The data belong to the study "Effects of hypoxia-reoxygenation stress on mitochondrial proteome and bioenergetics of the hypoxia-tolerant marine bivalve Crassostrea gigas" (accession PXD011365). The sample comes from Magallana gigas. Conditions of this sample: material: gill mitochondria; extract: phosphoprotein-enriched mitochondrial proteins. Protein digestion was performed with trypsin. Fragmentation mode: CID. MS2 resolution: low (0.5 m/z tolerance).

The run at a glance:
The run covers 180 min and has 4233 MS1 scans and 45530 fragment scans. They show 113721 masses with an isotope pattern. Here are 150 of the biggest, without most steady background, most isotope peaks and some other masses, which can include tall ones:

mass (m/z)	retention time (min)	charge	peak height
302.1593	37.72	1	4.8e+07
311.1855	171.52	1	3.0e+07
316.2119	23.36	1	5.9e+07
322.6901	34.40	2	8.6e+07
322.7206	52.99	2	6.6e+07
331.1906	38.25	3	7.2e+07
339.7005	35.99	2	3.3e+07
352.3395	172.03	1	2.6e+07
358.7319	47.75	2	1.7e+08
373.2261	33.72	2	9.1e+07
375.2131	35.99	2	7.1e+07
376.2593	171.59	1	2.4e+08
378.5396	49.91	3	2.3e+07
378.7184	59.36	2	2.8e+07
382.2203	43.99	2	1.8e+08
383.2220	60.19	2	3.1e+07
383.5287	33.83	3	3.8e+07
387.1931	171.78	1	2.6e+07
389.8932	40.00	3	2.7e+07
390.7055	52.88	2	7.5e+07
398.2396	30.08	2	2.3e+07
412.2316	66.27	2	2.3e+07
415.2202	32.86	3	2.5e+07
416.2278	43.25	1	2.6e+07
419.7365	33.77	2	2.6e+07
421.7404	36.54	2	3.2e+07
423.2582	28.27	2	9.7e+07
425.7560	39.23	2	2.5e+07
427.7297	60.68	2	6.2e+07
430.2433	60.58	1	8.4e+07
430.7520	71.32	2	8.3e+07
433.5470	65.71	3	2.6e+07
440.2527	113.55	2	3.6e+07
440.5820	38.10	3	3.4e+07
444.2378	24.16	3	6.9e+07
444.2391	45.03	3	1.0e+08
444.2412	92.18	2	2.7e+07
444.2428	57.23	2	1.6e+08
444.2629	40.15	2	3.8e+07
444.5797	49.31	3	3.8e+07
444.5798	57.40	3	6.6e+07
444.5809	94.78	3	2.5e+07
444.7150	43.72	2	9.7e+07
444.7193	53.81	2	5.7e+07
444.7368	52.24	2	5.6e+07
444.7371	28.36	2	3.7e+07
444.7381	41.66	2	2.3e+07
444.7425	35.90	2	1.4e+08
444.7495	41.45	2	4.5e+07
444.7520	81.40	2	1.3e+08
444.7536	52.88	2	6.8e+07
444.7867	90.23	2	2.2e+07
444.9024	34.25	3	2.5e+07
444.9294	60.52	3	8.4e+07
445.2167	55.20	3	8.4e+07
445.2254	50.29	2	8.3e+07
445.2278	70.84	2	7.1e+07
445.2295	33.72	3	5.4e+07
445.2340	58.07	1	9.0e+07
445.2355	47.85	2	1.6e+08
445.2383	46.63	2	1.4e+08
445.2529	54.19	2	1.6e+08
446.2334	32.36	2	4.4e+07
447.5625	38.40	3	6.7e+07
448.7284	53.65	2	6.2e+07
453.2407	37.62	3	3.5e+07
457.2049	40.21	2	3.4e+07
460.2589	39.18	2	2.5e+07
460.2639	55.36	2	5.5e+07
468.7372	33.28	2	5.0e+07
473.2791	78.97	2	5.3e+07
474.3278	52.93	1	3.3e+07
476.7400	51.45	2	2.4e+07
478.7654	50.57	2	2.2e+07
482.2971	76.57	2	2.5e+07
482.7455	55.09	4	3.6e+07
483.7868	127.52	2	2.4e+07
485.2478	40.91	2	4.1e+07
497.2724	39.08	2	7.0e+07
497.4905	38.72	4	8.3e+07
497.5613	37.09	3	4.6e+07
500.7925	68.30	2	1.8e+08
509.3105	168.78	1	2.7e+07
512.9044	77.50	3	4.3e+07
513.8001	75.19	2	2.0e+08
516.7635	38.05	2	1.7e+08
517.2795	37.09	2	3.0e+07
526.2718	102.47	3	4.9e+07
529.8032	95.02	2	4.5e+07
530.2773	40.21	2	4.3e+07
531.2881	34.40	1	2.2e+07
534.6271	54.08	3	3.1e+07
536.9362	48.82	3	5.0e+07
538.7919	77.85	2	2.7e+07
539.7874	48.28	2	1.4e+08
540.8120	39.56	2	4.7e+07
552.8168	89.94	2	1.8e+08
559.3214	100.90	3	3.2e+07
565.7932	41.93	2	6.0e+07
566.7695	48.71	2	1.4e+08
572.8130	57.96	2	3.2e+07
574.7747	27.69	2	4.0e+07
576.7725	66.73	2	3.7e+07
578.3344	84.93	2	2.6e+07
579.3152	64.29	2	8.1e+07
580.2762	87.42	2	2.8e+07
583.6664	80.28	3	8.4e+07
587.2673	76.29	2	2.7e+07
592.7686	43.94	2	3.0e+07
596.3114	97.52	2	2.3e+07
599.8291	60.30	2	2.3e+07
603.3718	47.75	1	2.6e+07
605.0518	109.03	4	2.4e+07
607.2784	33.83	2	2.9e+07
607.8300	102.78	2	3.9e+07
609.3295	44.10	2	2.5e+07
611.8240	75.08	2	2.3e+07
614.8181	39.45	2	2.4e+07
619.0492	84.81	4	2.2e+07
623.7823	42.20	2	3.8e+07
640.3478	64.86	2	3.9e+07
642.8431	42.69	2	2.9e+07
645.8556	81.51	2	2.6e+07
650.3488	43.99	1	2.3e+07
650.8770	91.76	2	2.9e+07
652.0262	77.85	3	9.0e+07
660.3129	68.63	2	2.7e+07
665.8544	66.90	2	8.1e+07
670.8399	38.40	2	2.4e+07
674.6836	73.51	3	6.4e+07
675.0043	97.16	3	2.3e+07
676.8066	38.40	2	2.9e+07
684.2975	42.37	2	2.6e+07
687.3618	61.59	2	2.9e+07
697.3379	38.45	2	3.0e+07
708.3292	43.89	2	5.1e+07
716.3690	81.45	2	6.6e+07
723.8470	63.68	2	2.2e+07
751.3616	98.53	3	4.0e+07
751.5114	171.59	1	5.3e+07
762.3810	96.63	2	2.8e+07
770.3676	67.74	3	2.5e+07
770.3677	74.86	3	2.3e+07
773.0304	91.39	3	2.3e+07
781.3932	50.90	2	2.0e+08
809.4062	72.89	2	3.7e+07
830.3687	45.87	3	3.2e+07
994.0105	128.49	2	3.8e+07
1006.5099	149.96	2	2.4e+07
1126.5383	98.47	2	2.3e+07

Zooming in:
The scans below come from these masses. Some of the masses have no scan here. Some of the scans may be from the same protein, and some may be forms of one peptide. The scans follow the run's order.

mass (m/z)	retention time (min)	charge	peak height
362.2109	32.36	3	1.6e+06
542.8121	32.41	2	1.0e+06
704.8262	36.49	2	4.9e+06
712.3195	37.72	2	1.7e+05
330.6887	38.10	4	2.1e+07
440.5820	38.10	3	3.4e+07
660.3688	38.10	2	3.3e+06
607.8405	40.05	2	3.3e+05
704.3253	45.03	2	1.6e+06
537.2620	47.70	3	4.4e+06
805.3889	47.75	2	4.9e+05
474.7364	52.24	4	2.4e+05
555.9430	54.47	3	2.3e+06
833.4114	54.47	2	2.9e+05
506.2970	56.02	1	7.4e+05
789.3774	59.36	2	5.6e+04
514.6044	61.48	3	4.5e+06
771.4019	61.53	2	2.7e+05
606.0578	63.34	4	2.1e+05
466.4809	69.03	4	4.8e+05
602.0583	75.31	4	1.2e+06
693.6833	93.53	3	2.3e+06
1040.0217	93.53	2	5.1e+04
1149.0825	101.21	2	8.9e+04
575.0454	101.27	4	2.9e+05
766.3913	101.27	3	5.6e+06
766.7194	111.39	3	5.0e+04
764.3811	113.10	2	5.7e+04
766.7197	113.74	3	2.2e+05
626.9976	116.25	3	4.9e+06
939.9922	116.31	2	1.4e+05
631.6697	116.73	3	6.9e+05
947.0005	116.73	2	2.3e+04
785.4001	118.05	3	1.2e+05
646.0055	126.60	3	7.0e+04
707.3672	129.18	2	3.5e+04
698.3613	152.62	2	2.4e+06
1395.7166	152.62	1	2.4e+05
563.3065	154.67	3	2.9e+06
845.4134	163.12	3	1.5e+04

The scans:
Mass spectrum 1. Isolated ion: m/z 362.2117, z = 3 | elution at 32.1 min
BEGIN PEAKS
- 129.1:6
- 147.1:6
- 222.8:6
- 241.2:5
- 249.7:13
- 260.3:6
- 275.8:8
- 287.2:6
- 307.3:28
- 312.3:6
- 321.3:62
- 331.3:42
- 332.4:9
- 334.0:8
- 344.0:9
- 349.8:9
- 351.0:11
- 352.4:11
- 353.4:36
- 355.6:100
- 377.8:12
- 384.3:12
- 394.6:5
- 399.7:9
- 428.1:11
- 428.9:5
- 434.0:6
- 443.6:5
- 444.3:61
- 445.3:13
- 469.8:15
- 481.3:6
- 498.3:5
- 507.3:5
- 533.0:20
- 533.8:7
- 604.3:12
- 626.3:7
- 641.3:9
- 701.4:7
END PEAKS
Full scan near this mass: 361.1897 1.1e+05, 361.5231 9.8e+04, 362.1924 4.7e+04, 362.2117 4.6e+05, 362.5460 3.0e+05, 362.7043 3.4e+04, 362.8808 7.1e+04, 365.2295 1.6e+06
Fragment assignments: y_1 = 147.1 | y_2 = 260.3 | y_3 = 331.3 | y_4 = 444.3 | y_4^2 = 222.8 | y_5 = 604.3 | y_6 = 701.4 | y_7^2 = 399.7 | y_8^2 = 428.1 | b_3 = 287.2 | b_4 = 384.3 | b_5 = 481.3 | b_5^2 = 241.2 | b_6 = 641.3 | b_6^2 = 321.3 | b_7^2 = 377.8 | y_1-18 = 129.1 | b_6-18^2 = 312.3 | b_9^2 or y_9-18^2 = 469.8 | y_4 iso1 = 445.3
Matches:
#1 KTGPPC[+57.0215]IALK	0.99

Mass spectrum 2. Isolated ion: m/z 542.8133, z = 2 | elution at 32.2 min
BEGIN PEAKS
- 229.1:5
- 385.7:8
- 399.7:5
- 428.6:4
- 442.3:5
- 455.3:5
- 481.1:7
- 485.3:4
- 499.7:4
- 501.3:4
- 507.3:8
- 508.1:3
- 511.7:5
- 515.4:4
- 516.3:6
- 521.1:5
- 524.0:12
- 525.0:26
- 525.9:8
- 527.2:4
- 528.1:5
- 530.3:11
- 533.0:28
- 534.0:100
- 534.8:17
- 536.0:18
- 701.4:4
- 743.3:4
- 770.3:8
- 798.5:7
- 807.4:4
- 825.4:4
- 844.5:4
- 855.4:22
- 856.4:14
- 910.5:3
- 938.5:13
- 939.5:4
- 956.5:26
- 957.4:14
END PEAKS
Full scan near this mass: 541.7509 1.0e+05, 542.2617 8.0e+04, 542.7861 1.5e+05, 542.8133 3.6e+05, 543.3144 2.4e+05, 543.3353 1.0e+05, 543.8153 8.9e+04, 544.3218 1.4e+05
Fragment assignments: y_6 = 701.4 | y_7 = 798.5 | y_7^2 = 399.7 | y_8 = 855.4 | y_9 = 956.5 | b_8 = 825.4 | b_9 = 938.5 | b_8-18 = 807.4 | a_9 = 910.5 | precursor-18^2 = 534.0 | y_8 iso1 = 856.4 | y_9 iso1 = 957.4
Matches:
#1 KTGPPC[+57.0215]IALK	0.99

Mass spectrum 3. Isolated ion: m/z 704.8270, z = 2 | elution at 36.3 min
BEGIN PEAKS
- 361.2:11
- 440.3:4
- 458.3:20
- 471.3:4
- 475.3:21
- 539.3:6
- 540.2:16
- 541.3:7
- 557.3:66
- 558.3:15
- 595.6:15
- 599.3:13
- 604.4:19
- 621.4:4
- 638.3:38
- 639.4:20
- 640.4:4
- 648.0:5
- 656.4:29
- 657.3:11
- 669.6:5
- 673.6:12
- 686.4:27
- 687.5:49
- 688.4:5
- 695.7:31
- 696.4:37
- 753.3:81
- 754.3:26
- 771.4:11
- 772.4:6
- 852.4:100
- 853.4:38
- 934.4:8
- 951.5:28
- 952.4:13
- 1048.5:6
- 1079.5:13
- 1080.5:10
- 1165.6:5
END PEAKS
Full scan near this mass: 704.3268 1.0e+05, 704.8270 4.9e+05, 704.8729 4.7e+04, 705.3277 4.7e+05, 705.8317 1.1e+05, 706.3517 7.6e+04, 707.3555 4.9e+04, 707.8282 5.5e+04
Fragment assignments: y_3 = 361.2 | y_4 = 475.3 | y_5 = 638.3 | y_6 = 753.3 | y_7 = 852.4 | y_8 = 951.5 | y_9 = 1079.5 | y_10^2 = 604.4 | y_11^2 = 648.0 | b_4 = 458.3 | b_5 = 557.3 | b_6 = 656.4 | b_7 = 771.4 | b_8 = 934.4 | b_9 = 1048.5 | y_5-17 = 621.4 | b_4-18 = 440.3 | b_5-18 = 539.3 | b_5-17 = 540.2 | precursor-18^2 = 695.7 | b_5-17 iso1 = 541.3 | b_5 iso1 = 558.3 | b_6 iso1 = 657.3 | b_7 iso1 = 772.4 | y_7 iso1 = 853.4 | y_8 iso1 = 952.4 | y_9 iso1 = 1080.5
Matches:
#1 [+57.0215]-GSQQVVDYNGER	0.80

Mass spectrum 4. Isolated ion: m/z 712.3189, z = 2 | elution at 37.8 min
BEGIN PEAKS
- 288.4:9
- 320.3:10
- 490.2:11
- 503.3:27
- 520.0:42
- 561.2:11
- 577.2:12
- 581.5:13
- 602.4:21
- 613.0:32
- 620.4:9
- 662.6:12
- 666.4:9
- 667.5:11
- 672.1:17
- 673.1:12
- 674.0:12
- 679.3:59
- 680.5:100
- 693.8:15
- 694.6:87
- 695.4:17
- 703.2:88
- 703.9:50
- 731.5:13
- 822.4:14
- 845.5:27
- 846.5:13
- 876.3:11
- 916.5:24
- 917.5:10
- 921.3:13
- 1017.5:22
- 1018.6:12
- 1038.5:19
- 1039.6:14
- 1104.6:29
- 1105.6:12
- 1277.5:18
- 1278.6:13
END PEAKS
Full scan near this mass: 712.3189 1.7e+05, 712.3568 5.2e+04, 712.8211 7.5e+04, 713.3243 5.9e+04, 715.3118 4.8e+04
Fragment assignments: y_4 = 503.3 | y_5 = 602.4 | y_6 = 731.5 | y_7 = 845.5 | y_8 = 916.5 | y_9 = 1017.5 | y_10 = 1104.6 | b_7 = 822.4 | b_8 = 921.3 | b_11 = 1277.5 | b_4-18 = 490.2 | b_5-18 = 561.2 | precursor-18^2 = 703.2 | y_7 iso1 = 846.5 | y_8 iso1 = 917.5 | y_9 iso1 = 1018.6 | y_10 iso1 = 1105.6 | b_11 iso1 = 1278.6
Matches:
#1 [+57.0215]-M[+15.9949]DSTANEVEQVK	0.75

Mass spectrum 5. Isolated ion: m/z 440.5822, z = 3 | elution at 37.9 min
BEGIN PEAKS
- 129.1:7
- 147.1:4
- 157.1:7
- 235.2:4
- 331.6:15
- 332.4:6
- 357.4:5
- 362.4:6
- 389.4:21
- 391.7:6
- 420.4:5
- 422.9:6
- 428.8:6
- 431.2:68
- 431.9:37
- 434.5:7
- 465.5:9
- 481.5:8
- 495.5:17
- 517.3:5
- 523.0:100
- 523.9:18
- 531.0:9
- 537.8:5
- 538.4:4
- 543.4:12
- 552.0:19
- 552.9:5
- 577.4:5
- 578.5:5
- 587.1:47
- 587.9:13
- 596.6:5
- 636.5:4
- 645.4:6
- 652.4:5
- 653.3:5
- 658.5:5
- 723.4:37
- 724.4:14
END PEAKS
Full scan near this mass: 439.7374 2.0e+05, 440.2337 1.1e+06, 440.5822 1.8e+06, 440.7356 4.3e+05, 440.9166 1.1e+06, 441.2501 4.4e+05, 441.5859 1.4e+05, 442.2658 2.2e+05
Fragment assignments: y_1 = 147.1 | y_5 = 543.4 | y_6 = 658.5 | y_8^2 = 465.5 | y_9^2 = 523.0 | y_10^2 = 587.1 | b_5^2 = 331.6 | b_6^2 = 389.4 | b_8^2 = 495.5 | b_9^2 = 552.0 | y_1-18 = 129.1
Matches:
#1 FKDRDDLVIAK	0.99

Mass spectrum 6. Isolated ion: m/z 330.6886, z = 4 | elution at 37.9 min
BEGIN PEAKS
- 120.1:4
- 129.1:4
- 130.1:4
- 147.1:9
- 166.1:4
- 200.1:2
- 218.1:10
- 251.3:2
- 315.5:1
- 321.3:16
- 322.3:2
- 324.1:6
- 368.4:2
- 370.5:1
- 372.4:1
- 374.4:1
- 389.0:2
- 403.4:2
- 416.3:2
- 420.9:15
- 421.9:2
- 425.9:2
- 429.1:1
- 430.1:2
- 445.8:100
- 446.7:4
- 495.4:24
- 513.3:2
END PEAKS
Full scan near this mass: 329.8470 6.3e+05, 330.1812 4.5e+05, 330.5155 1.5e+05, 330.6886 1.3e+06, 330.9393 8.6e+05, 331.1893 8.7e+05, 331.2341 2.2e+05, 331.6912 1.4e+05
Same neutral mass as scan 5, in a different charge state and at about the same time. Shared peaks include that scan's b_6^2, b_8^2 and y_1.
Fragment assignments: y_1 = 147.1 | y_2 = 218.1 | y_3^2 = 166.1 | b_6^2 = 389.0 | b_7^2 = 445.8 | b_8^2 = 495.4 | b_9^3 = 368.4 | y_1-18 = 129.1
Matches:
#1 FKDRDDLVIAK	0.99

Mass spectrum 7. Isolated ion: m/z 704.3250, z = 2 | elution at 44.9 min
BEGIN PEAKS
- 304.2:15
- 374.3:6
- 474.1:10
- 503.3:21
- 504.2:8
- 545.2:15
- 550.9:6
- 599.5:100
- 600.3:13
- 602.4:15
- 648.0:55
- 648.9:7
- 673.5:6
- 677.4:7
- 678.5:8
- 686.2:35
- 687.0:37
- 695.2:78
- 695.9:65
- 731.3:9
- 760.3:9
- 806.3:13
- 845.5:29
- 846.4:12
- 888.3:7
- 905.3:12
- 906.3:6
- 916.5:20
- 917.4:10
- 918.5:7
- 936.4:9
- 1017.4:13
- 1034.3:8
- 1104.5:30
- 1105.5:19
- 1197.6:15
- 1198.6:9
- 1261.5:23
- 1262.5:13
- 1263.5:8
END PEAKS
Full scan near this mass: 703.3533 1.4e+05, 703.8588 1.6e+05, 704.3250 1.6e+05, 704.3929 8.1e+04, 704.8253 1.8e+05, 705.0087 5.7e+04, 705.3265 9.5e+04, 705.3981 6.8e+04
Fragment assignments: y_3 = 374.3 | y_4 = 503.3 | y_5 = 602.4 | y_6 = 731.3 | y_7 = 845.5 | y_8 = 916.5 | y_9 = 1017.4 | y_10 = 1104.5 | b_2 = 304.2 | b_6 = 677.4 | b_7 = 806.3 | b_8 = 905.3 | b_9 = 1034.3 | b_11 = 1261.5 | b_4-18 = 474.1 | b_5-18 = 545.2 | b_8-17 = 888.3 | precursor-18^2 = 695.2 | y_4 iso1 = 504.2 | y_7 iso1 = 846.4 | b_8 iso1 = 906.3 | y_8 iso1 = 917.4 | y_10 iso1 = 1105.5 | b_11 iso1 = 1262.5
Matches:
#1 [+57.0215]-MDSTANEVEQVK	0.75

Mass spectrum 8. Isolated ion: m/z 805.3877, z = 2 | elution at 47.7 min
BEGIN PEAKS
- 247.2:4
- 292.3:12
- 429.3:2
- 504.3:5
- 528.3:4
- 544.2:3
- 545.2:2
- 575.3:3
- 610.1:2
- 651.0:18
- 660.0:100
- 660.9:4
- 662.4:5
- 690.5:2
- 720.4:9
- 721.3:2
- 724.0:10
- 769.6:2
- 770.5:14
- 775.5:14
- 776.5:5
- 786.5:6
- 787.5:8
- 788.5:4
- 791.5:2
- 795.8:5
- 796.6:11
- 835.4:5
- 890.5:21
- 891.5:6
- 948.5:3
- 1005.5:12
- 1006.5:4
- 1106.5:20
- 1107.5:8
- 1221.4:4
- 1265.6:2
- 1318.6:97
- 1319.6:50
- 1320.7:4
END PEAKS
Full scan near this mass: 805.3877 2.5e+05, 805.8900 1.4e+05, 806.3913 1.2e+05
Fragment assignments: y_5 = 575.3 | y_6 = 662.4 | y_7 = 775.5 | y_8 = 890.5 | y_9 = 1005.5 | y_10 = 1106.5 | y_11 = 1221.4 | y_12 = 1318.6 | y_12^2 = 660.0 | y_13^2 = 724.0 | b_2 = 292.3 | b_4 = 504.3 | b_6 = 720.4 | b_7 = 835.4 | b_8 = 948.5 | b_11 = 1265.6 | y_12-18^2 = 651.0 | precursor-18^2 = 796.6 | b_6 iso1 = 721.3 | y_7 iso1 = 776.5 | y_8 iso1 = 891.5 | y_9 iso1 = 1006.5 | y_10 iso1 = 1107.5 | y_12 iso1 = 1319.6
Matches:
#1 YKPDTN[+0.9840]DLSTEAVR	0.99

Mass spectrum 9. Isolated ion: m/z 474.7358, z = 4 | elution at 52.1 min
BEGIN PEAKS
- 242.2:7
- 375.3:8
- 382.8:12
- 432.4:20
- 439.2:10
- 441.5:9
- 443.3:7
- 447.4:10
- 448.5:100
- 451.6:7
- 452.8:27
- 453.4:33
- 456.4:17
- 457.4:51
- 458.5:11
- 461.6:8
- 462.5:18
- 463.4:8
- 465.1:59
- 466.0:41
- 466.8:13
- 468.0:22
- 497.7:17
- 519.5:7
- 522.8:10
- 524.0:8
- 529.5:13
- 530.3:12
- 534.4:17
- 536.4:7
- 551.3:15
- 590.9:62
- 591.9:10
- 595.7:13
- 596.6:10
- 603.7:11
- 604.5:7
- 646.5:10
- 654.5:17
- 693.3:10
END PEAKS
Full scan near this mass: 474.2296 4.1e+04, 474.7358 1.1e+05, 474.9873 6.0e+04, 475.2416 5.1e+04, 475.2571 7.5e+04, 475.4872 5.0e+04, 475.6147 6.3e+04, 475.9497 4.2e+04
Fragment assignments: no assignments
Matches: none found

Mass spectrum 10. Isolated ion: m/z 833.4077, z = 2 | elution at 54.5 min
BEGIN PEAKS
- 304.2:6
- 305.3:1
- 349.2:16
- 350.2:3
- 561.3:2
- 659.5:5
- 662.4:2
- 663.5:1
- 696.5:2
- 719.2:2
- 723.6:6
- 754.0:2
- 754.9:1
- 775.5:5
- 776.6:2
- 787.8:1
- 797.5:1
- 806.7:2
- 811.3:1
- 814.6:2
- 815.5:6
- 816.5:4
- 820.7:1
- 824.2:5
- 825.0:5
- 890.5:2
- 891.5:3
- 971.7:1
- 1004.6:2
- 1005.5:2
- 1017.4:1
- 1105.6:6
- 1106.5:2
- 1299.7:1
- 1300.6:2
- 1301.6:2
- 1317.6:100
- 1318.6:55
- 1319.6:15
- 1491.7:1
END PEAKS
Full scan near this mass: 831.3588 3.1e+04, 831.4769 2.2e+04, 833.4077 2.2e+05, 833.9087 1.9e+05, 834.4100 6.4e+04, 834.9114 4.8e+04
Relative to scan 8, this peptide measures about 56.04 Da heavier. Recurring here: scan 8's y_7 and y_13^2. Shifted by that mass: scan 8's b_7 to 891.5.
Fragment assignments: y_7 = 775.5 | y_10 = 1105.6 | y_12 = 1317.6 | y_12^2 = 659.5 | y_13^2 = 723.6 | b_2 = 349.2 | b_4 = 561.3 | b_7 = 891.5 | y_12-18 = 1299.7 | y_12-17 = 1300.6 | b_2 iso1 = 350.2 | y_10 iso1 = 1106.5 | y_12-17 iso1 = 1301.6 | y_12 iso1 = 1318.6
Matches:
#1 [+57.0215]-YKPDTNDLSTEAVR	0.85

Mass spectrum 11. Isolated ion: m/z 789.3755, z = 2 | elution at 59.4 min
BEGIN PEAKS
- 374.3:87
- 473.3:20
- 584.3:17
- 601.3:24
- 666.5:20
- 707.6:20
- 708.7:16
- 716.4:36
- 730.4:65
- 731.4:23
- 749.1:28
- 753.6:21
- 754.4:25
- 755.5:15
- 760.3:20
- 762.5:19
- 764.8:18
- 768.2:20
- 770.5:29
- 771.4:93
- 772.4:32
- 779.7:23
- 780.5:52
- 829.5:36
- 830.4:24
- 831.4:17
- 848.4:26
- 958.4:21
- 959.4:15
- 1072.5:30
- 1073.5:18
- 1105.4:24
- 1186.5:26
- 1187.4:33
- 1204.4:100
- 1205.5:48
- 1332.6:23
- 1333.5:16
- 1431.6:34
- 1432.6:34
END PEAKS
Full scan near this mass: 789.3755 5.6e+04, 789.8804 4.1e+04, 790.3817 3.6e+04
Fragment assignments: y_3 = 374.3 | y_4 = 473.3 | y_5 = 601.3 | y_6 = 730.4 | y_7 = 829.5 | y_8 = 958.4 | y_9 = 1072.5 | y_12^2 = 666.5 | b_8 = 848.4 | b_10 = 1105.4 | b_11 = 1204.4 | b_12 = 1332.6 | b_13 = 1431.6 | b_13^2 = 716.4 | y_5-17 = 584.3 | b_11-18 = 1186.5 | b_11-17 = 1187.4 | precursor-18^2 = 780.5 | y_6 iso1 = 731.4 | y_7 iso1 = 830.4 | y_8 iso1 = 959.4 | y_9 iso1 = 1073.5 | b_11 iso1 = 1205.5 | b_12 iso1 = 1333.5 | b_13 iso1 = 1432.6
Matches:
#1 MDSTANEVEQVKVQ	0.99

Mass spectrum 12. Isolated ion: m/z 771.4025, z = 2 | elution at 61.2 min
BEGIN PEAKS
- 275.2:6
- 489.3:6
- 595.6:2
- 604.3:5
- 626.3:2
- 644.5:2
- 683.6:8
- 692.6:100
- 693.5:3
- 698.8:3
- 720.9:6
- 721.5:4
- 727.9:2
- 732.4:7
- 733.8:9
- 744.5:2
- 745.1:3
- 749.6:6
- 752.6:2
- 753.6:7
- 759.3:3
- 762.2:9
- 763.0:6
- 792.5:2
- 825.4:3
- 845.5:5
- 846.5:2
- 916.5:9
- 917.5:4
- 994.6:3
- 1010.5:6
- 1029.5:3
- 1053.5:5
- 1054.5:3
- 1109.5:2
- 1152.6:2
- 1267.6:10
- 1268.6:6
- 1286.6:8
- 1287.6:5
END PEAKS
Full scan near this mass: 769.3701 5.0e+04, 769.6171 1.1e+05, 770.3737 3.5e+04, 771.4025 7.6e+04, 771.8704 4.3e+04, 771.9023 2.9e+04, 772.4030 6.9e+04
Fragment assignments: y_3 = 275.2 | y_5 = 489.3 | y_6 = 604.3 | y_7 = 732.4 | y_8 = 845.5 | y_9 = 916.5 | y_10 = 1029.5 | y_12 = 1286.6 | y_13^2 = 692.6 | y_14^2 = 720.9 | b_6 = 626.3 | b_10 = 1053.5 | b_11 = 1152.6 | b_12 = 1267.6 | y_13-18^2 = 683.6 | b_8-18 = 792.5 | precursor-18^2 = 762.2 | y_8 iso1 = 846.5 | y_9 iso1 = 917.5 | b_10 iso1 = 1054.5 | y_12 iso1 = 1287.6
Matches:
#1 TGPPC[+57.0215]IALKDVDGAK	0.99

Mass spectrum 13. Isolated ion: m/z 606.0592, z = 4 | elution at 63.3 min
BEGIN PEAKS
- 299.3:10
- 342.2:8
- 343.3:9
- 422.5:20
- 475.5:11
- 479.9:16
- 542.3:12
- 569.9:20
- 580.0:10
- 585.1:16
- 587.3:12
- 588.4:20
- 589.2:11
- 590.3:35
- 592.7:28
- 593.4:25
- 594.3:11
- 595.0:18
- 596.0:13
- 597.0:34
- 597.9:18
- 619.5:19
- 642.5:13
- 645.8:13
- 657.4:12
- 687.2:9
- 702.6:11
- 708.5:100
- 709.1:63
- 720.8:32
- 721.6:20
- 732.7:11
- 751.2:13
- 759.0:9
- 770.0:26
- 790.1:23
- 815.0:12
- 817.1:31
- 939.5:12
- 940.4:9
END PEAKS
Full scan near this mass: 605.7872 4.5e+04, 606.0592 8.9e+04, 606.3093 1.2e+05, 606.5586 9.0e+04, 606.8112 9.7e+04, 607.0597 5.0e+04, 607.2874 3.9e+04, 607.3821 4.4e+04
Fragment assignments: y_3 = 343.3 | y_5 = 542.3 | y_6 = 657.4 | y_7^2 = 422.5 | y_8^2 = 479.9 | y_11^2 = 642.5 | y_14^2 = 815.0 | y_18^3 = 708.5 | y_19^3 = 751.2 | b_2 = 299.3 | b_9^2 = 569.9 | b_10^2 = 619.5 | b_12^2 = 732.7 | b_13^2 = 790.1 | y_10^2 or y_15^3 = 592.7
Matches:
#1 [+57.0215]-LKPHLM[+15.9949]SEEVPEDWDAKPVK	0.70

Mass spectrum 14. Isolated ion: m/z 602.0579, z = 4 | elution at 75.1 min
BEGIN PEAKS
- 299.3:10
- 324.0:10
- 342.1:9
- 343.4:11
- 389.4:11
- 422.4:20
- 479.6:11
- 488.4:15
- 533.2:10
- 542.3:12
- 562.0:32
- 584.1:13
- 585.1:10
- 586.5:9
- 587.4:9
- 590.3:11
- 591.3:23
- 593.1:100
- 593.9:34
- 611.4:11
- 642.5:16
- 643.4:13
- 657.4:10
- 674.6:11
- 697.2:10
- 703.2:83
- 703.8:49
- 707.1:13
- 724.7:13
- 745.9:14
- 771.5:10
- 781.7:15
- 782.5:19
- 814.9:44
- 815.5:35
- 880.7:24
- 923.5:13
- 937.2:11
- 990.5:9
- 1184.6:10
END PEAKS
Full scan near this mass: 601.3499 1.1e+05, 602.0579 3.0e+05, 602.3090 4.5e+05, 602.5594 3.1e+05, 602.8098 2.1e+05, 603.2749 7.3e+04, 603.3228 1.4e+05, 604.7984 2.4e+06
Fragment assignments: y_3 = 343.4 | y_5 = 542.3 | y_6 = 657.4 | y_7^2 = 422.4 | y_10 = 1184.6 | y_10^2 = 593.1 | y_11^2 = 642.5 | y_12^2 = 707.1 | y_13^2 = 771.5 | y_14^2 = 814.9 | y_15^2 = 880.7 | y_15^3 = 587.4 | y_16^2 = 937.2 | y_18^3 = 703.2 | y_19^3 = 745.9 | b_2 = 299.3 | b_4 = 533.2 | b_5^2 = 324.0 | b_6^2 = 389.4 | b_9^2 = 562.0 | b_10^2 = 611.4 | b_12^2 = 724.7 | b_15-18^2 = 923.5
Matches:
#1 [+57.0215]-LKPHLMSEEVPEDWDAKPVK	0.85

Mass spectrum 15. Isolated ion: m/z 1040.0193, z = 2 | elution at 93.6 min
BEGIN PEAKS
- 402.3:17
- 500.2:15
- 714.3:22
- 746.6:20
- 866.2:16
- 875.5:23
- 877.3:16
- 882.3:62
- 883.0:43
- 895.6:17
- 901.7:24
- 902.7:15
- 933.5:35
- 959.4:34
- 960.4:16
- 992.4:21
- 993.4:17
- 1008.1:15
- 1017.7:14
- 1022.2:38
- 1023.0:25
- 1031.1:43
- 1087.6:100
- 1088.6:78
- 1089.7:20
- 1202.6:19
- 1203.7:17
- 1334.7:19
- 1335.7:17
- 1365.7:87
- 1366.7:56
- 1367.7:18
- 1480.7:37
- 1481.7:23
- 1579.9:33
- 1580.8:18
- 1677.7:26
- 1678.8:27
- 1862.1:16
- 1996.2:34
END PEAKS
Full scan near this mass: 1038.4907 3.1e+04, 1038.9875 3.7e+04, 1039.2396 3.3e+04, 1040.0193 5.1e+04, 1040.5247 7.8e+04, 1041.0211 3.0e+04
Fragment assignments: y_4 = 402.3 | y_8 = 901.7 | y_10 = 1087.6 | y_11 = 1202.6 | y_12 = 1365.7 | y_13 = 1480.7 | y_14 = 1579.9 | b_5 = 500.2 | b_7 = 714.3 | b_8 = 877.3 | b_9 = 992.4 | b_12 = 1334.7 | b_15 = 1677.7 | b_17 = 1862.1 | precursor-18^2 = 1031.1 | y_8 iso1 = 902.7 | y_10 iso1 = 1088.6 | y_11 iso1 = 1203.7 | b_12 iso1 = 1335.7 | y_12 iso1 = 1366.7 | y_13 iso1 = 1481.7 | y_14 iso1 = 1580.8
Matches:
#1 GSQQVVDYN[+0.9840]GERTLEALAK	0.98

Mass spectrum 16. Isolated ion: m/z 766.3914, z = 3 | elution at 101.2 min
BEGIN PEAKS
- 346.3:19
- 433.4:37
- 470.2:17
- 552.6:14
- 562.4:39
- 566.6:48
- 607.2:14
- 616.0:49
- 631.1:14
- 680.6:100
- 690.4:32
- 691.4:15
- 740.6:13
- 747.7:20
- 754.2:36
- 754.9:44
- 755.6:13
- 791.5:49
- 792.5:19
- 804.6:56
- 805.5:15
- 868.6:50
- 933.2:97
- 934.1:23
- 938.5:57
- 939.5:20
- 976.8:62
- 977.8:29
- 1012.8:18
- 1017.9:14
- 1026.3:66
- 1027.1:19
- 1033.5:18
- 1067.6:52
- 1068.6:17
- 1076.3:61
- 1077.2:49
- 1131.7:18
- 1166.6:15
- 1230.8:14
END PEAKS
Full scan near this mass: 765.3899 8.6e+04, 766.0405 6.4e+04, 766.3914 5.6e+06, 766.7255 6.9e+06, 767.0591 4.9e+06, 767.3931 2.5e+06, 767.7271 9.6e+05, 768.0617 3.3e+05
Fragment assignments: y_3 = 346.3 | y_4 = 433.4 | y_5 = 562.4 | y_6 = 690.4 | y_7 = 791.5 | y_8 = 938.5 | y_9 = 1067.6 | y_10 = 1166.6 | y_13^2 = 747.7 | y_18^2 = 1026.3 | b_10 = 1131.7 | b_10^2 = 566.6 | b_11 = 1230.8 | b_11^2 = 616.0 | b_12^2 = 680.6 | b_13^2 = 754.2 | b_15^2 = 868.6 | b_16^2 = 933.2 | b_17^2 = 976.8 | b_19^2 = 1076.3 | b_11-18^2 = 607.2 | y_7 iso1 = 792.5 | y_8 iso1 = 939.5 | y_9 iso1 = 1068.6
Matches:
#1 FVSSNRLPMVVEFTQESAQK	0.99

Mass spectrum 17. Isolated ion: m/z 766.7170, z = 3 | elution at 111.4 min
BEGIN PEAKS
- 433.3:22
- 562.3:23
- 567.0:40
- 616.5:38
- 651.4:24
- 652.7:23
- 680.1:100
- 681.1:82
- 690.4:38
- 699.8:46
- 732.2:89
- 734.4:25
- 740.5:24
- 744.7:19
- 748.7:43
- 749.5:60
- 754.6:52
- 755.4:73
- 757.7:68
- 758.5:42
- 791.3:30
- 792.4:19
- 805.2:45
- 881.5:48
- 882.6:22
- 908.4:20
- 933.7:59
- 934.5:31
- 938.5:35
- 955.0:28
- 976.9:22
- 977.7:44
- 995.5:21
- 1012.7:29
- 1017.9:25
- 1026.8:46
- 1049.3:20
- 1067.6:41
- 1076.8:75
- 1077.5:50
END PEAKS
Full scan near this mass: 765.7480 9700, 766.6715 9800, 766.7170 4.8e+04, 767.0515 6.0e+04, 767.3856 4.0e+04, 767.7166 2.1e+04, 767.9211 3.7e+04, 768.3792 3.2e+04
Against scan 16, the neutral mass is about 0.98 Da heavier. The peaks in common include scan 16's b_17^2, b_19^2, y_4, y_5, y_6, y_7, y_8 and y_9.
Fragment assignments: y_4 = 433.3 | y_5 = 562.3 | y_6 = 690.4 | y_7 = 791.3 | y_8 = 938.5 | y_9 = 1067.6 | y_18^2 = 1026.8 | b_10^2 = 567.0 | b_11^2 = 616.5 | b_13^2 = 754.6 | b_14^2 = 805.2 | b_16^2 = 933.7 | b_17^2 = 976.9 | b_18^2 = 1012.7 | b_19^2 = 1076.8 | y_18-18^2 or y_18-17^2 = 1017.9 | y_7 iso1 = 792.4
Matches:
#1 FVSSN[+0.9840]RLPMVVEFTQESAQK	0.80

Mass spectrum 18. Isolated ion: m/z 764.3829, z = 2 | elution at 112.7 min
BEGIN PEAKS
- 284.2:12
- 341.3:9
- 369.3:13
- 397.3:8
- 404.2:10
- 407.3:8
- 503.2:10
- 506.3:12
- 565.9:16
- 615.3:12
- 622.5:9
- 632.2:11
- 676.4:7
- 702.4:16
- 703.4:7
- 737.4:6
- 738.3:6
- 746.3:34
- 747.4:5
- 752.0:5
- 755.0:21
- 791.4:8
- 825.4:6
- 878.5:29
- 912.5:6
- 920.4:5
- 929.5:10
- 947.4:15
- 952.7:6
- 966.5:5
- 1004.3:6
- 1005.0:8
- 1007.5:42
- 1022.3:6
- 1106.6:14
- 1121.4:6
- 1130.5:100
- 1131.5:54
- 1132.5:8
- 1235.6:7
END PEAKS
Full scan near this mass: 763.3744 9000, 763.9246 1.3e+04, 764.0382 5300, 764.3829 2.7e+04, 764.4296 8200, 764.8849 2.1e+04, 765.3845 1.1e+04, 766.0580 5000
Fragment assignments: y_3 = 407.3 | y_4 = 506.3 | y_6 = 676.4 | y_7 = 791.4 | y_8 = 878.5 | y_9 = 1007.5 | y_10 = 1106.6 | y_11 = 1235.6 | b_6 = 737.4 | b_9 = 1022.3 | b_10 = 1121.4 | b_3-18 = 404.2 | b_4-18 = 503.2 | b_5-18 = 632.2 | b_9-18 = 1004.3
Matches:
#1 EYEVESDGIVLFK	0.99

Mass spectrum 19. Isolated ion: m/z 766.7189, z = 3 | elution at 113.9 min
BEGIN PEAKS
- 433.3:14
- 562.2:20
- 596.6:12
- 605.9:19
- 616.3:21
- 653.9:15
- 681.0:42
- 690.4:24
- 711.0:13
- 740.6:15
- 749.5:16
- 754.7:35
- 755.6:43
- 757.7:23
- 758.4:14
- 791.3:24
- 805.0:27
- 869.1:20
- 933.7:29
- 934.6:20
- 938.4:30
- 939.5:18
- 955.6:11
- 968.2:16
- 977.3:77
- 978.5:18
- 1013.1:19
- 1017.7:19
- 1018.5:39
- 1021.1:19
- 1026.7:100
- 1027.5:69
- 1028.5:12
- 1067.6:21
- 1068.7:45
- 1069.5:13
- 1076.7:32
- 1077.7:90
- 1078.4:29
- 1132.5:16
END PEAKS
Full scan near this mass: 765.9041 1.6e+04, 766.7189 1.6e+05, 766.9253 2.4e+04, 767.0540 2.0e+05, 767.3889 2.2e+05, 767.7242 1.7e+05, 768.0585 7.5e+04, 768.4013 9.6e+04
Relative to scan 16, the neutral mass is about 0.98 Da heavier. Shared peaks include scan 16's b_16^2, b_19^2, y_4, y_5, y_6, y_7, y_8 and y_18^2.
Fragment assignments: y_4 = 433.3 | y_5 = 562.2 | y_6 = 690.4 | y_7 = 791.3 | y_8 = 938.4 | y_18^2 = 1026.7 | b_10 = 1132.5 | b_11^2 = 616.3 | b_12^2 = 681.0 | b_13^2 = 754.7 | b_14^2 = 805.0 | b_15^2 = 869.1 | b_16^2 = 933.7 | b_17^2 = 977.3 | b_19^2 = 1076.7 | y_18-18^2 = 1017.7 | b_17-18^2 = 968.2
Matches:
#1 FVSSN[+0.9840]RLPMVVEFTQESAQK	0.80

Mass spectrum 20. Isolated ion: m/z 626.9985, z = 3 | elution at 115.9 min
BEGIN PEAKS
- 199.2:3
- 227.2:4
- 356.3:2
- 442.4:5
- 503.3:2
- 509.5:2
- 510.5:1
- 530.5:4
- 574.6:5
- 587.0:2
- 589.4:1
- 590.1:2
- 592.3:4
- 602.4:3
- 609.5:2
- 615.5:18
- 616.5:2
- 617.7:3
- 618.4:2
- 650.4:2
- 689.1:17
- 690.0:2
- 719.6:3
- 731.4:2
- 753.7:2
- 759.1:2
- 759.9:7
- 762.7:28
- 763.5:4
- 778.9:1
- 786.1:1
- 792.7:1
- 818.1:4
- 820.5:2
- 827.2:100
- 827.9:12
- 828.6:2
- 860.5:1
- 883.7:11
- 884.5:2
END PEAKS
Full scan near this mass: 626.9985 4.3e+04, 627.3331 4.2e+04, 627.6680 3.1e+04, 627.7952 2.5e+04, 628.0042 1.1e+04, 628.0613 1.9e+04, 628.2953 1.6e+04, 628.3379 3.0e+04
Fragment assignments: y_4 = 442.4 | y_5 = 602.4 | y_6 = 731.4 | y_9^2 = 530.5 | y_10^2 = 587.0 | y_11^2 = 615.5 | y_12^2 = 689.1 | y_13^2 = 762.7 | y_14^2 = 827.2 | y_15^2 = 883.7 | b_2 = 227.2 | b_3 = 356.3 | b_4 = 503.3 | b_12^2 = 719.6 | y_14-18^2 = 818.1 | a_2 = 199.2
Matches:
#1 ILEFFGLKAEEC[+57.0215]PAVR	0.99

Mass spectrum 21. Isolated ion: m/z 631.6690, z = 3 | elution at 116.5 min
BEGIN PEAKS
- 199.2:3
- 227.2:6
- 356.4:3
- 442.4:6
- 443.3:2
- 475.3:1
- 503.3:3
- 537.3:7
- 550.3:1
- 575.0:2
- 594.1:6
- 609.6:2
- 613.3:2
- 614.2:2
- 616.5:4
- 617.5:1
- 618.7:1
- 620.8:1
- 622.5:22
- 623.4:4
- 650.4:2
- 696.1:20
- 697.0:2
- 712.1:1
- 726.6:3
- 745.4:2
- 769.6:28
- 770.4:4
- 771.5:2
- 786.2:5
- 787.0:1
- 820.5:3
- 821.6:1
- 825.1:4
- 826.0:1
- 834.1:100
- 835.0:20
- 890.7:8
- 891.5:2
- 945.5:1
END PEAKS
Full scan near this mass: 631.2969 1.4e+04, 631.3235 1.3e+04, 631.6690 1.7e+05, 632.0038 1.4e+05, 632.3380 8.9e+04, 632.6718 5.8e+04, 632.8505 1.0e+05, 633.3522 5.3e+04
Relative to scan 20, the neutral mass is about 14.01 Da heavier. The peaks in common include that scan's b_2, b_3, b_4 and y_4. Moved by the same mass, divided by the ion's charge: scan 20's b_12^2 to 726.6, y_6 to 745.4, y_9^2 to 537.3, y_11^2 to 622.5, y_12^2 to 696.1.
Fragment assignments: y_4 = 442.4 | y_6 = 745.4 | y_8 = 945.5 | y_9^2 = 537.3 | y_11^2 = 622.5 | y_12^2 = 696.1 | y_13^2 = 769.6 | y_14^2 = 834.1 | y_15^2 = 890.7 | b_2 = 227.2 | b_3 = 356.4 | b_4 = 503.3 | b_5 = 650.4 | b_7 = 820.5 | b_10^2 = 575.0 | b_12^2 = 726.6 | y_14-18^2 = 825.1 | a_2 = 199.2 | y_4 iso1 = 443.3 | b_7 iso1 = 821.6
Matches:
#1 ILEFFGLKAEEC[+71.0371]PAVR	0.90

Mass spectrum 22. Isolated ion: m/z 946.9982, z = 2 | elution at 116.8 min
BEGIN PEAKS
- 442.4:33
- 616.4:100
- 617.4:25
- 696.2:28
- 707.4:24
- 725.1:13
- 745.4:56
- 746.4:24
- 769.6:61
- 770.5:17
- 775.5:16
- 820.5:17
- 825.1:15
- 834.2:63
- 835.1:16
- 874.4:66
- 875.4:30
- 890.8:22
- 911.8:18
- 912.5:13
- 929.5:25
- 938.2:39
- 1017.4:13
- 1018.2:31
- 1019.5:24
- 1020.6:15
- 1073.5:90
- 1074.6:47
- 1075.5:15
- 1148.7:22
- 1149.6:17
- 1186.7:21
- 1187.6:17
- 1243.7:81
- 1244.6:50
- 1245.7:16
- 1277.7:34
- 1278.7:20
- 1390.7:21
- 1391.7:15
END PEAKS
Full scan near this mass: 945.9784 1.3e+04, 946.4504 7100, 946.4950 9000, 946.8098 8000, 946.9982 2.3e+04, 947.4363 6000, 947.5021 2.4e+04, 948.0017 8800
Same neutral mass as scan 21, in a different charge state and at about the same time. The peaks in common include that scan's b_7, y_4, y_6, y_12^2, y_13^2, y_14^2 and y_15^2.
Fragment assignments: y_4 = 442.4 | y_5 = 616.4 | y_6 = 745.4 | y_7 = 874.4 | y_9 = 1073.5 | y_10 = 1186.7 | y_11 = 1243.7 | y_12 = 1390.7 | y_12^2 = 696.2 | y_13^2 = 769.6 | y_14^2 = 834.2 | y_15^2 = 890.8 | b_6 = 707.4 | b_7 = 820.5 | b_9 = 1019.5 | b_10 = 1148.7 | b_11 = 1277.7 | y_14-18^2 = 825.1 | precursor-18^2 = 938.2 | y_5 iso1 = 617.4 | y_6 iso1 = 746.4 | y_7 iso1 = 875.4 | b_9 iso1 = 1020.6 | y_9 iso1 = 1074.6 | b_10 iso1 = 1149.6 | y_10 iso1 = 1187.6 | y_11 iso1 = 1244.6 | b_11 iso1 = 1278.7 | y_12 iso1 = 1391.7
Matches:
#1 ILEFFGLKAEEC[+71.0371]PAVR	0.90

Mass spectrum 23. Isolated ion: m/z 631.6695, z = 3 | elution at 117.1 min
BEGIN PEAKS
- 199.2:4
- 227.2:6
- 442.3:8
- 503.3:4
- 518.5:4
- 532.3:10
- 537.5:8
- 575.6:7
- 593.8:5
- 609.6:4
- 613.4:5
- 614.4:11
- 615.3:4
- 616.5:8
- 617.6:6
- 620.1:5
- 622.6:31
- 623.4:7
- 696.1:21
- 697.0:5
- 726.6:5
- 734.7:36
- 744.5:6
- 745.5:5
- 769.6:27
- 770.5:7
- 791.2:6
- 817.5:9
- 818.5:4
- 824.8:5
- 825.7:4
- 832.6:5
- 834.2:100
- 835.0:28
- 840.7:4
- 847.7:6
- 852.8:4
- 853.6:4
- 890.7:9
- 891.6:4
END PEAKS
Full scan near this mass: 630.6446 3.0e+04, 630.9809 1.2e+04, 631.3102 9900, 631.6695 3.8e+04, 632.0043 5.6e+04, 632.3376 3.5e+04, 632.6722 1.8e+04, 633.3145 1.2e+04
Same precursor as scan 21. The peaks in common include that scan's b_12^2, y_4, y_9^2, y_11^2, y_12^2, y_13^2, y_14^2 and y_15^2.
Fragment assignments: y_4 = 442.3 | y_5 = 616.5 | y_9^2 = 537.5 | y_11^2 = 622.6 | y_12^2 = 696.1 | y_13^2 = 769.6 | y_14^2 = 834.2 | y_15^2 = 890.7 | b_2 = 227.2 | b_4 = 503.3 | b_12^2 = 726.6 | a_2 = 199.2
Matches:
#1 ILEFFGLKAEEC[+71.0371]PAVR	0.90

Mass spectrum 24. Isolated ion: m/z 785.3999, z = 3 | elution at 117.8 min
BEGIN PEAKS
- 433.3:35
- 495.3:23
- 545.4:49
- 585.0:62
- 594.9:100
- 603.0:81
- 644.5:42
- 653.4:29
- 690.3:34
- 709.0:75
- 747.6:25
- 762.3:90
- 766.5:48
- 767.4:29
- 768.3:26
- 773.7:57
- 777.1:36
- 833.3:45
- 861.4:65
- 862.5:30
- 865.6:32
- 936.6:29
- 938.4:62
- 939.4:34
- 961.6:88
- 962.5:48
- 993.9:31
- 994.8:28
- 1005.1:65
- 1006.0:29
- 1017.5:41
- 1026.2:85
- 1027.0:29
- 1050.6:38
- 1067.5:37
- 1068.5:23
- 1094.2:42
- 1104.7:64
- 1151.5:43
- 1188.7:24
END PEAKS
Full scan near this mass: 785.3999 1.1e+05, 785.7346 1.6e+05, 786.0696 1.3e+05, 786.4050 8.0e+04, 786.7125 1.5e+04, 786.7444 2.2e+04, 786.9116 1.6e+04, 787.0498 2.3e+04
Relative to scan 16, this peptide measures about 57.03 Da heavier. The peaks in common include scan 16's y_4, y_6, y_8, y_9, y_13^2 and y_18^2. Moved by the same mass, divided by the ion's charge: that scan's b_10 to 1188.7, b_10^2 to 594.9, b_11^2 to 644.5, b_12^2 to 709.0, b_16^2 to 961.6.
Fragment assignments: y_4 = 433.3 | y_6 = 690.3 | y_8 = 938.4 | y_9 = 1067.5 | y_13^2 = 747.6 | y_18^2 = 1026.2 | b_7 = 861.4 | b_9^2 = 545.4 | b_10 = 1188.7 | b_10^2 = 594.9 | b_11^2 = 644.5 | b_12^2 = 709.0 | b_14^2 = 833.3 | b_16^2 = 961.6 | b_17^2 = 1005.1 | b_19^2 = 1104.7 | b_7 iso1 = 862.5 | y_8 iso1 = 939.4 | y_9 iso1 = 1068.5
Matches:
#1 [+57.0215]-FVSSNRLPMVVEFTQESAQK	0.65

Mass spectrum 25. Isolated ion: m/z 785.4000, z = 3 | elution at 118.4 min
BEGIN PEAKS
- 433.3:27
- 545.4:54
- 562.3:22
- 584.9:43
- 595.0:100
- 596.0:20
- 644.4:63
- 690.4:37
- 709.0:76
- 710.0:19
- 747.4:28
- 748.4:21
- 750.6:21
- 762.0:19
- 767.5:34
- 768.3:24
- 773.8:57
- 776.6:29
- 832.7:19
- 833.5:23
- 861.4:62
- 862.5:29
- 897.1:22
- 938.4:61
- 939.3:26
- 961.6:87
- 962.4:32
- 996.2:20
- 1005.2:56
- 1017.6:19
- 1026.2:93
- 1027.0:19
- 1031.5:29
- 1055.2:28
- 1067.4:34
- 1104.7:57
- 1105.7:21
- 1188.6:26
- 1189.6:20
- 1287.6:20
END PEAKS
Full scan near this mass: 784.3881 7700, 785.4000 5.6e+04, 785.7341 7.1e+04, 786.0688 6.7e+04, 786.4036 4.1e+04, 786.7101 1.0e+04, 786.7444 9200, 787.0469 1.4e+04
Against scan 16, the neutral mass is about 57.03 Da heavier. Recurring here: scan 16's y_4, y_5, y_6, y_8, y_9, y_13^2 and y_18^2. Shifted by that mass, divided by the ion's charge: that scan's b_10 to 1188.6, b_10^2 to 595.0, b_11 to 1287.6, b_11^2 to 644.4, b_12^2 to 709.0.
Fragment assignments: y_4 = 433.3 | y_5 = 562.3 | y_6 = 690.4 | y_8 = 938.4 | y_9 = 1067.4 | y_13^2 = 747.4 | y_18^2 = 1026.2 | b_7 = 861.4 | b_9^2 = 545.4 | b_10 = 1188.6 | b_10^2 = 595.0 | b_11 = 1287.6 | b_11^2 = 644.4 | b_12^2 = 709.0 | b_14^2 = 832.7 | b_15^2 = 897.1 | b_16^2 = 961.6 | b_17^2 = 1005.2 | b_19^2 = 1104.7 | b_17-18^2 = 996.2 | b_18-18^2 = 1031.5 | b_7 iso1 = 862.5 | y_8 iso1 = 939.3 | b_10 iso1 = 1189.6
Matches:
#1 [+57.0215]-FVSSNRLPMVVEFTQESAQK	0.70

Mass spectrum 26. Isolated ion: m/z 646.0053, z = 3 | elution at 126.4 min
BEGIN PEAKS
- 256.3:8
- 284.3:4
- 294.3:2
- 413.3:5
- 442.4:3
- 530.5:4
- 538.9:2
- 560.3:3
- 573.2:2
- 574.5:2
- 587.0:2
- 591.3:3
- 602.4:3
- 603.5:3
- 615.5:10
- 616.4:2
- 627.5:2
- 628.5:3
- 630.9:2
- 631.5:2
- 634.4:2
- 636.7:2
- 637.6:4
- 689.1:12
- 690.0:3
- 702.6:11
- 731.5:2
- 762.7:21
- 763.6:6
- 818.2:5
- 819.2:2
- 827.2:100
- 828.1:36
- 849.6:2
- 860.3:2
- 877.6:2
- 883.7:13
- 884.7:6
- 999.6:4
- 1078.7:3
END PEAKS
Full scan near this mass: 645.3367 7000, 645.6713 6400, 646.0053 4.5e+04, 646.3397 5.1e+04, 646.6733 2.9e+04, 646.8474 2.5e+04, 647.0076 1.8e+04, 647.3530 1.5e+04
Relative to scan 20, the neutral mass is about 57.02 Da heavier. Recurring here: that scan's y_5, y_6, y_10^2, y_11^2, y_12^2, y_13^2, y_14^2 and y_15^2. Moved by the same mass: that scan's b_2 to 284.3, b_3 to 413.3, b_4 to 560.3.
Fragment assignments: y_4 = 442.4 | y_5 = 602.4 | y_6 = 731.5 | y_10^2 = 587.0 | y_11^2 = 615.5 | y_12^2 = 689.1 | y_13^2 = 762.7 | y_14^2 = 827.2 | y_15^2 = 883.7 | b_2 = 284.3 | b_3 = 413.3 | b_4 = 560.3 | b_7 = 877.6 | a_7 = 849.6 | a_2 or y_2-18 = 256.3
Matches:
#1 [+57.0215]-ILEFFGLKAEEC[+57.0215]PAVR	0.85

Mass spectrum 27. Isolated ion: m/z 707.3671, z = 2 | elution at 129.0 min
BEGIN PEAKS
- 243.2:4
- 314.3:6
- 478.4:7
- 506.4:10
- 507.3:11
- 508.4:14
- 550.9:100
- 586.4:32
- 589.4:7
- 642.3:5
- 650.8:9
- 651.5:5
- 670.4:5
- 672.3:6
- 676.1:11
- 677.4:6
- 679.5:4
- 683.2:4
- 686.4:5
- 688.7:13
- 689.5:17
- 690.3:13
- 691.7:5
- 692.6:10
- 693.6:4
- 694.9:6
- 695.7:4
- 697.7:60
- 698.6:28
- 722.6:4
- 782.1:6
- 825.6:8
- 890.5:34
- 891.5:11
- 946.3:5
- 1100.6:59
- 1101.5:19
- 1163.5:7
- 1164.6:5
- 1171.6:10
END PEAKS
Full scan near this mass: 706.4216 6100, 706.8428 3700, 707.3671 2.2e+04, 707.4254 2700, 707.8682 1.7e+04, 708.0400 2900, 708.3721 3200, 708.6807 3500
Fragment assignments: y_5 = 589.4 | y_7 = 890.5 | y_9 = 1100.6 | y_9^2 = 550.9 | y_10 = 1171.6 | y_10^2 = 586.4 | b_2 = 243.2 | b_3 = 314.3 | b_7 = 825.6 | y_6-18 = 686.4 | b_5-18 = 506.4 | b_5-17 = 507.3 | y_7 iso1 = 891.5 | y_9 iso1 = 1101.5
Matches:
#1 Q[+0.9840]LAPIWDELAEK	0.75

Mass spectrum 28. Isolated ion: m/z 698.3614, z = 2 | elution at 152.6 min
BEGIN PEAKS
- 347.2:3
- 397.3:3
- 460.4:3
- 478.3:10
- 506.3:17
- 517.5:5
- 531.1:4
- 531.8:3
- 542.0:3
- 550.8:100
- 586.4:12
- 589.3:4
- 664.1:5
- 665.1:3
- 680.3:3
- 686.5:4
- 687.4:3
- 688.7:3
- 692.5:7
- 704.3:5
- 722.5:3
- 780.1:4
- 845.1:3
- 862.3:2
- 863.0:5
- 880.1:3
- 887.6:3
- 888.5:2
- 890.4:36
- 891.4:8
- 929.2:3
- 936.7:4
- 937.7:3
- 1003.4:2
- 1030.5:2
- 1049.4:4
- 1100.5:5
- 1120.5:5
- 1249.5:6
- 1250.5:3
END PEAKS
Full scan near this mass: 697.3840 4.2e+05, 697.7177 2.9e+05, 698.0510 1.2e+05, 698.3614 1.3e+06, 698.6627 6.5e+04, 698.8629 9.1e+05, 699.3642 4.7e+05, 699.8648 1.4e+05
Fragment assignments: y_3 = 347.2 | y_4 = 460.4 | y_5 = 589.3 | y_6 = 704.3 | y_7 = 890.4 | y_8 = 1003.4 | y_9 = 1100.5 | y_9^2 = 550.8 | y_10^2 = 586.4 | b_5 = 506.3 | b_6 = 692.5 | b_9 = 1049.4 | b_10 = 1120.5 | b_11 = 1249.5 | a_5 = 478.3 | y_7 iso1 = 891.4 | b_11 iso1 = 1250.5
Matches:
#1 [-17.0265]-QLAPIWDELAEK	0.99

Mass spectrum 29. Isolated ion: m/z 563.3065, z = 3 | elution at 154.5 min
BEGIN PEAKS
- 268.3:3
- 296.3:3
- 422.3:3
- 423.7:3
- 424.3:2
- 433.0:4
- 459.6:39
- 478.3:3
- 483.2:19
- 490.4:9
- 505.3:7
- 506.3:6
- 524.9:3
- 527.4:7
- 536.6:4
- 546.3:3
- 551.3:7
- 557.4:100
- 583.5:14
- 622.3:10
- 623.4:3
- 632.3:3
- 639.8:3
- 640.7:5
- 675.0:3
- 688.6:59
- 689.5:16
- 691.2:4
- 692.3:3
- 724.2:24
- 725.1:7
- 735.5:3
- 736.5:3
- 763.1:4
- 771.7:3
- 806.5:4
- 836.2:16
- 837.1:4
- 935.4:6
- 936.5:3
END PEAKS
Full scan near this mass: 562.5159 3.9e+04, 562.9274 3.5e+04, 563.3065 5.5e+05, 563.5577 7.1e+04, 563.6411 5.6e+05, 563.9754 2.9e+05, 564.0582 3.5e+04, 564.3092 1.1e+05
Fragment assignments: y_3 = 422.3 | y_4 = 551.3 | y_5 = 622.3 | y_6 = 735.5 | y_7^2 = 433.0 | y_8^2 = 490.4 | y_9^2 = 583.5 | y_10^2 = 639.8 | y_11^2 = 688.6 | y_11^3 = 459.6 | y_12^2 = 724.2 | y_12^3 = 483.2 | b_5-18 = 505.3 | b_7-18 = 806.5 | precursor-18^3 = 557.4 | y_5 iso1 = 623.4
Matches:
#1 QLAPIWDELAEKFK	0.99

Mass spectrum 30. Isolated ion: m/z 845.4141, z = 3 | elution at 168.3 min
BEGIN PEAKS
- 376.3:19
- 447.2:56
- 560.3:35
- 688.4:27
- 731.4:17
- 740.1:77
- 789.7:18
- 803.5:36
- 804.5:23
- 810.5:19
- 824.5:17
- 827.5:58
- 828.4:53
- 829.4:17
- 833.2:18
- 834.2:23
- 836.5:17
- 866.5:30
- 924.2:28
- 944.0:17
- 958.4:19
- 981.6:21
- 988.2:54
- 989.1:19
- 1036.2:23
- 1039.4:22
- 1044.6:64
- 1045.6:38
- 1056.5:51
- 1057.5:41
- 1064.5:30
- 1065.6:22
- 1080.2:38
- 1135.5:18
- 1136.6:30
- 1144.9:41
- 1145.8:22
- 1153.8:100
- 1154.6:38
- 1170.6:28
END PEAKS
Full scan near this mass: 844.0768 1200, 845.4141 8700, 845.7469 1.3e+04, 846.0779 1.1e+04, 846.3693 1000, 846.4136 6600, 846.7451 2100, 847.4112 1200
Fragment assignments: y_3 = 376.3 | y_4 = 447.2 | y_5 = 560.3 | y_7 = 688.4 | y_8 = 803.5 | y_10 = 1064.5 | y_11 = 1135.5 | y_14^2 = 740.1 | y_15^2 = 789.7 | y_22^2 = 1153.8 | b_10 = 1056.5 | b_16^2 = 866.5 | b_19^2 = 988.2 | b_20^2 = 1044.6 | b_21^2 = 1080.2 | b_10-17 = 1039.4 | y_18^2 or b_17^2 = 924.2 | y_8 iso1 = 804.5 | b_10 iso1 = 1057.5 | y_10 iso1 = 1065.6
Matches:
#1 DISEENGVLVLTEANFDGAIADNK	0.90

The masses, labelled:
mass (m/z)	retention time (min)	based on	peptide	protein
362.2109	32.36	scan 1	KTGPPC[+57.0215]IALK	Protein disulfide-isomerase (A0A8W8IB15)
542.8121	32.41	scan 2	KTGPPC[+57.0215]IALK	Protein disulfide-isomerase (A0A8W8IB15)
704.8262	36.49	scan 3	[+57.0215]-GSQQVVDYNGER (uncertain)	Protein disulfide-isomerase (A0A8W8IB15), if the peptide is right
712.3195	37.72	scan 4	[+57.0215]-M[+15.9949]DSTANEVEQVK (uncertain)	Protein disulfide-isomerase (A0A8W8IB15), if the peptide is right
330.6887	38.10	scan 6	FKDRDDLVIAK	Protein disulfide-isomerase (A0A8W8IB15)
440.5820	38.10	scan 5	FKDRDDLVIAK	Protein disulfide-isomerase (A0A8W8IB15)
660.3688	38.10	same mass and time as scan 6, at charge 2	FKDRDDLVIAK	Protein disulfide-isomerase (A0A8W8IB15)
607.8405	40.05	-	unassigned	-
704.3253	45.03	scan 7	[+57.0215]-MDSTANEVEQVK (uncertain)	Protein disulfide-isomerase (A0A8W8IB15), if the peptide is right
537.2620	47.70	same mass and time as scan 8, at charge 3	YKPDTN[+0.9840]DLSTEAVR	Protein disulfide-isomerase (A0A8W8IB15)
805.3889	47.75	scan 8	YKPDTN[+0.9840]DLSTEAVR	Protein disulfide-isomerase (A0A8W8IB15)
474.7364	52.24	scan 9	unassigned	-
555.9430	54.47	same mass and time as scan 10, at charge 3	[+57.0215]-YKPDTNDLSTEAVR	Protein disulfide-isomerase (A0A8W8IB15)
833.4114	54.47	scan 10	[+57.0215]-YKPDTNDLSTEAVR	Protein disulfide-isomerase (A0A8W8IB15)
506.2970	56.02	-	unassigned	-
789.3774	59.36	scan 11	MDSTANEVEQVKVQ	Protein disulfide-isomerase (A0A8W8IB15)
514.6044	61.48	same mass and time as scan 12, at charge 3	TGPPC[+57.0215]IALKDVDGAK	Protein disulfide-isomerase (A0A8W8IB15)
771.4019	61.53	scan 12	TGPPC[+57.0215]IALKDVDGAK	Protein disulfide-isomerase (A0A8W8IB15)
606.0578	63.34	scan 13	[+57.0215]-LKPHLM[+15.9949]SEEVPEDWDAKPVK (uncertain)	Protein disulfide-isomerase (A0A8W8IB15), if the peptide is right
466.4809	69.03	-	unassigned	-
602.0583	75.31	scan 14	[+57.0215]-LKPHLMSEEVPEDWDAKPVK	Protein disulfide-isomerase (A0A8W8IB15)
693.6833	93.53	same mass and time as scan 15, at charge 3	GSQQVVDYN[+0.9840]GERTLEALAK	Protein disulfide-isomerase (A0A8W8IB15)
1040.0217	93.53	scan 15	GSQQVVDYN[+0.9840]GERTLEALAK	Protein disulfide-isomerase (A0A8W8IB15)
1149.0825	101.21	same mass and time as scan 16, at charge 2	FVSSNRLPMVVEFTQESAQK	Protein disulfide-isomerase (A0A8W8IB15)
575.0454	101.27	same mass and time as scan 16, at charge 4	FVSSNRLPMVVEFTQESAQK	Protein disulfide-isomerase (A0A8W8IB15)
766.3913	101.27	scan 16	FVSSNRLPMVVEFTQESAQK	Protein disulfide-isomerase (A0A8W8IB15)
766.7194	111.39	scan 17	FVSSN[+0.9840]RLPMVVEFTQESAQK (uncertain)	Protein disulfide-isomerase (A0A8W8IB15), if the peptide is right
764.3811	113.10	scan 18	EYEVESDGIVLFK	Protein disulfide-isomerase (A0A8W8IB15)
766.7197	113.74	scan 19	FVSSN[+0.9840]RLPMVVEFTQESAQK (uncertain)	Protein disulfide-isomerase (A0A8W8IB15), if the peptide is right
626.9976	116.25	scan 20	ILEFFGLKAEEC[+57.0215]PAVR	Protein disulfide-isomerase (A0A8W8IB15)
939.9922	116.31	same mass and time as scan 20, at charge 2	ILEFFGLKAEEC[+57.0215]PAVR	Protein disulfide-isomerase (A0A8W8IB15)
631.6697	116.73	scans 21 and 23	ILEFFGLKAEEC[+71.0371]PAVR	Protein disulfide-isomerase (A0A8W8IB15)
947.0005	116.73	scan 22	ILEFFGLKAEEC[+71.0371]PAVR	Protein disulfide-isomerase (A0A8W8IB15)
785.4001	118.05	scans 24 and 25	[+57.0215]-FVSSNRLPMVVEFTQESAQK (uncertain)	Protein disulfide-isomerase (A0A8W8IB15), if the peptide is right
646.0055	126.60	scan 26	[+57.0215]-ILEFFGLKAEEC[+57.0215]PAVR	Protein disulfide-isomerase (A0A8W8IB15)
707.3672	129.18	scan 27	Q[+0.9840]LAPIWDELAEK (uncertain)	Protein disulfide-isomerase (A0A8W8IB15), if the peptide is right
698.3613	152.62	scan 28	[-17.0265]-QLAPIWDELAEK	Protein disulfide-isomerase (A0A8W8IB15)
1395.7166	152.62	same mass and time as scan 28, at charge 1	[-17.0265]-QLAPIWDELAEK	Protein disulfide-isomerase (A0A8W8IB15)
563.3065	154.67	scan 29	QLAPIWDELAEKFK	Protein disulfide-isomerase (A0A8W8IB15)
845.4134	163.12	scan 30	DISEENGVLVLTEANFDGAIADNK	Protein disulfide-isomerase (A0A8W8IB15)

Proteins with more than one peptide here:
- Scans 1, 2, 5, 6, 8, 10, 11, 12, 14, 15, 16, 18, 20, 21, 22, 23, 26, 28, 29 and 30: 13 peptides of Protein disulfide-isomerase (A0A8W8IB15, Magallana gigas). These scans cover residues 17-40, 127-142, 190-202, 223-242, 296-311, 322-335, 346-365, 397-433 and 444-462 of its 495 residues. Scans 3, 4, 7, 13, 17, 19, 24, 25 and 27 may belong here too.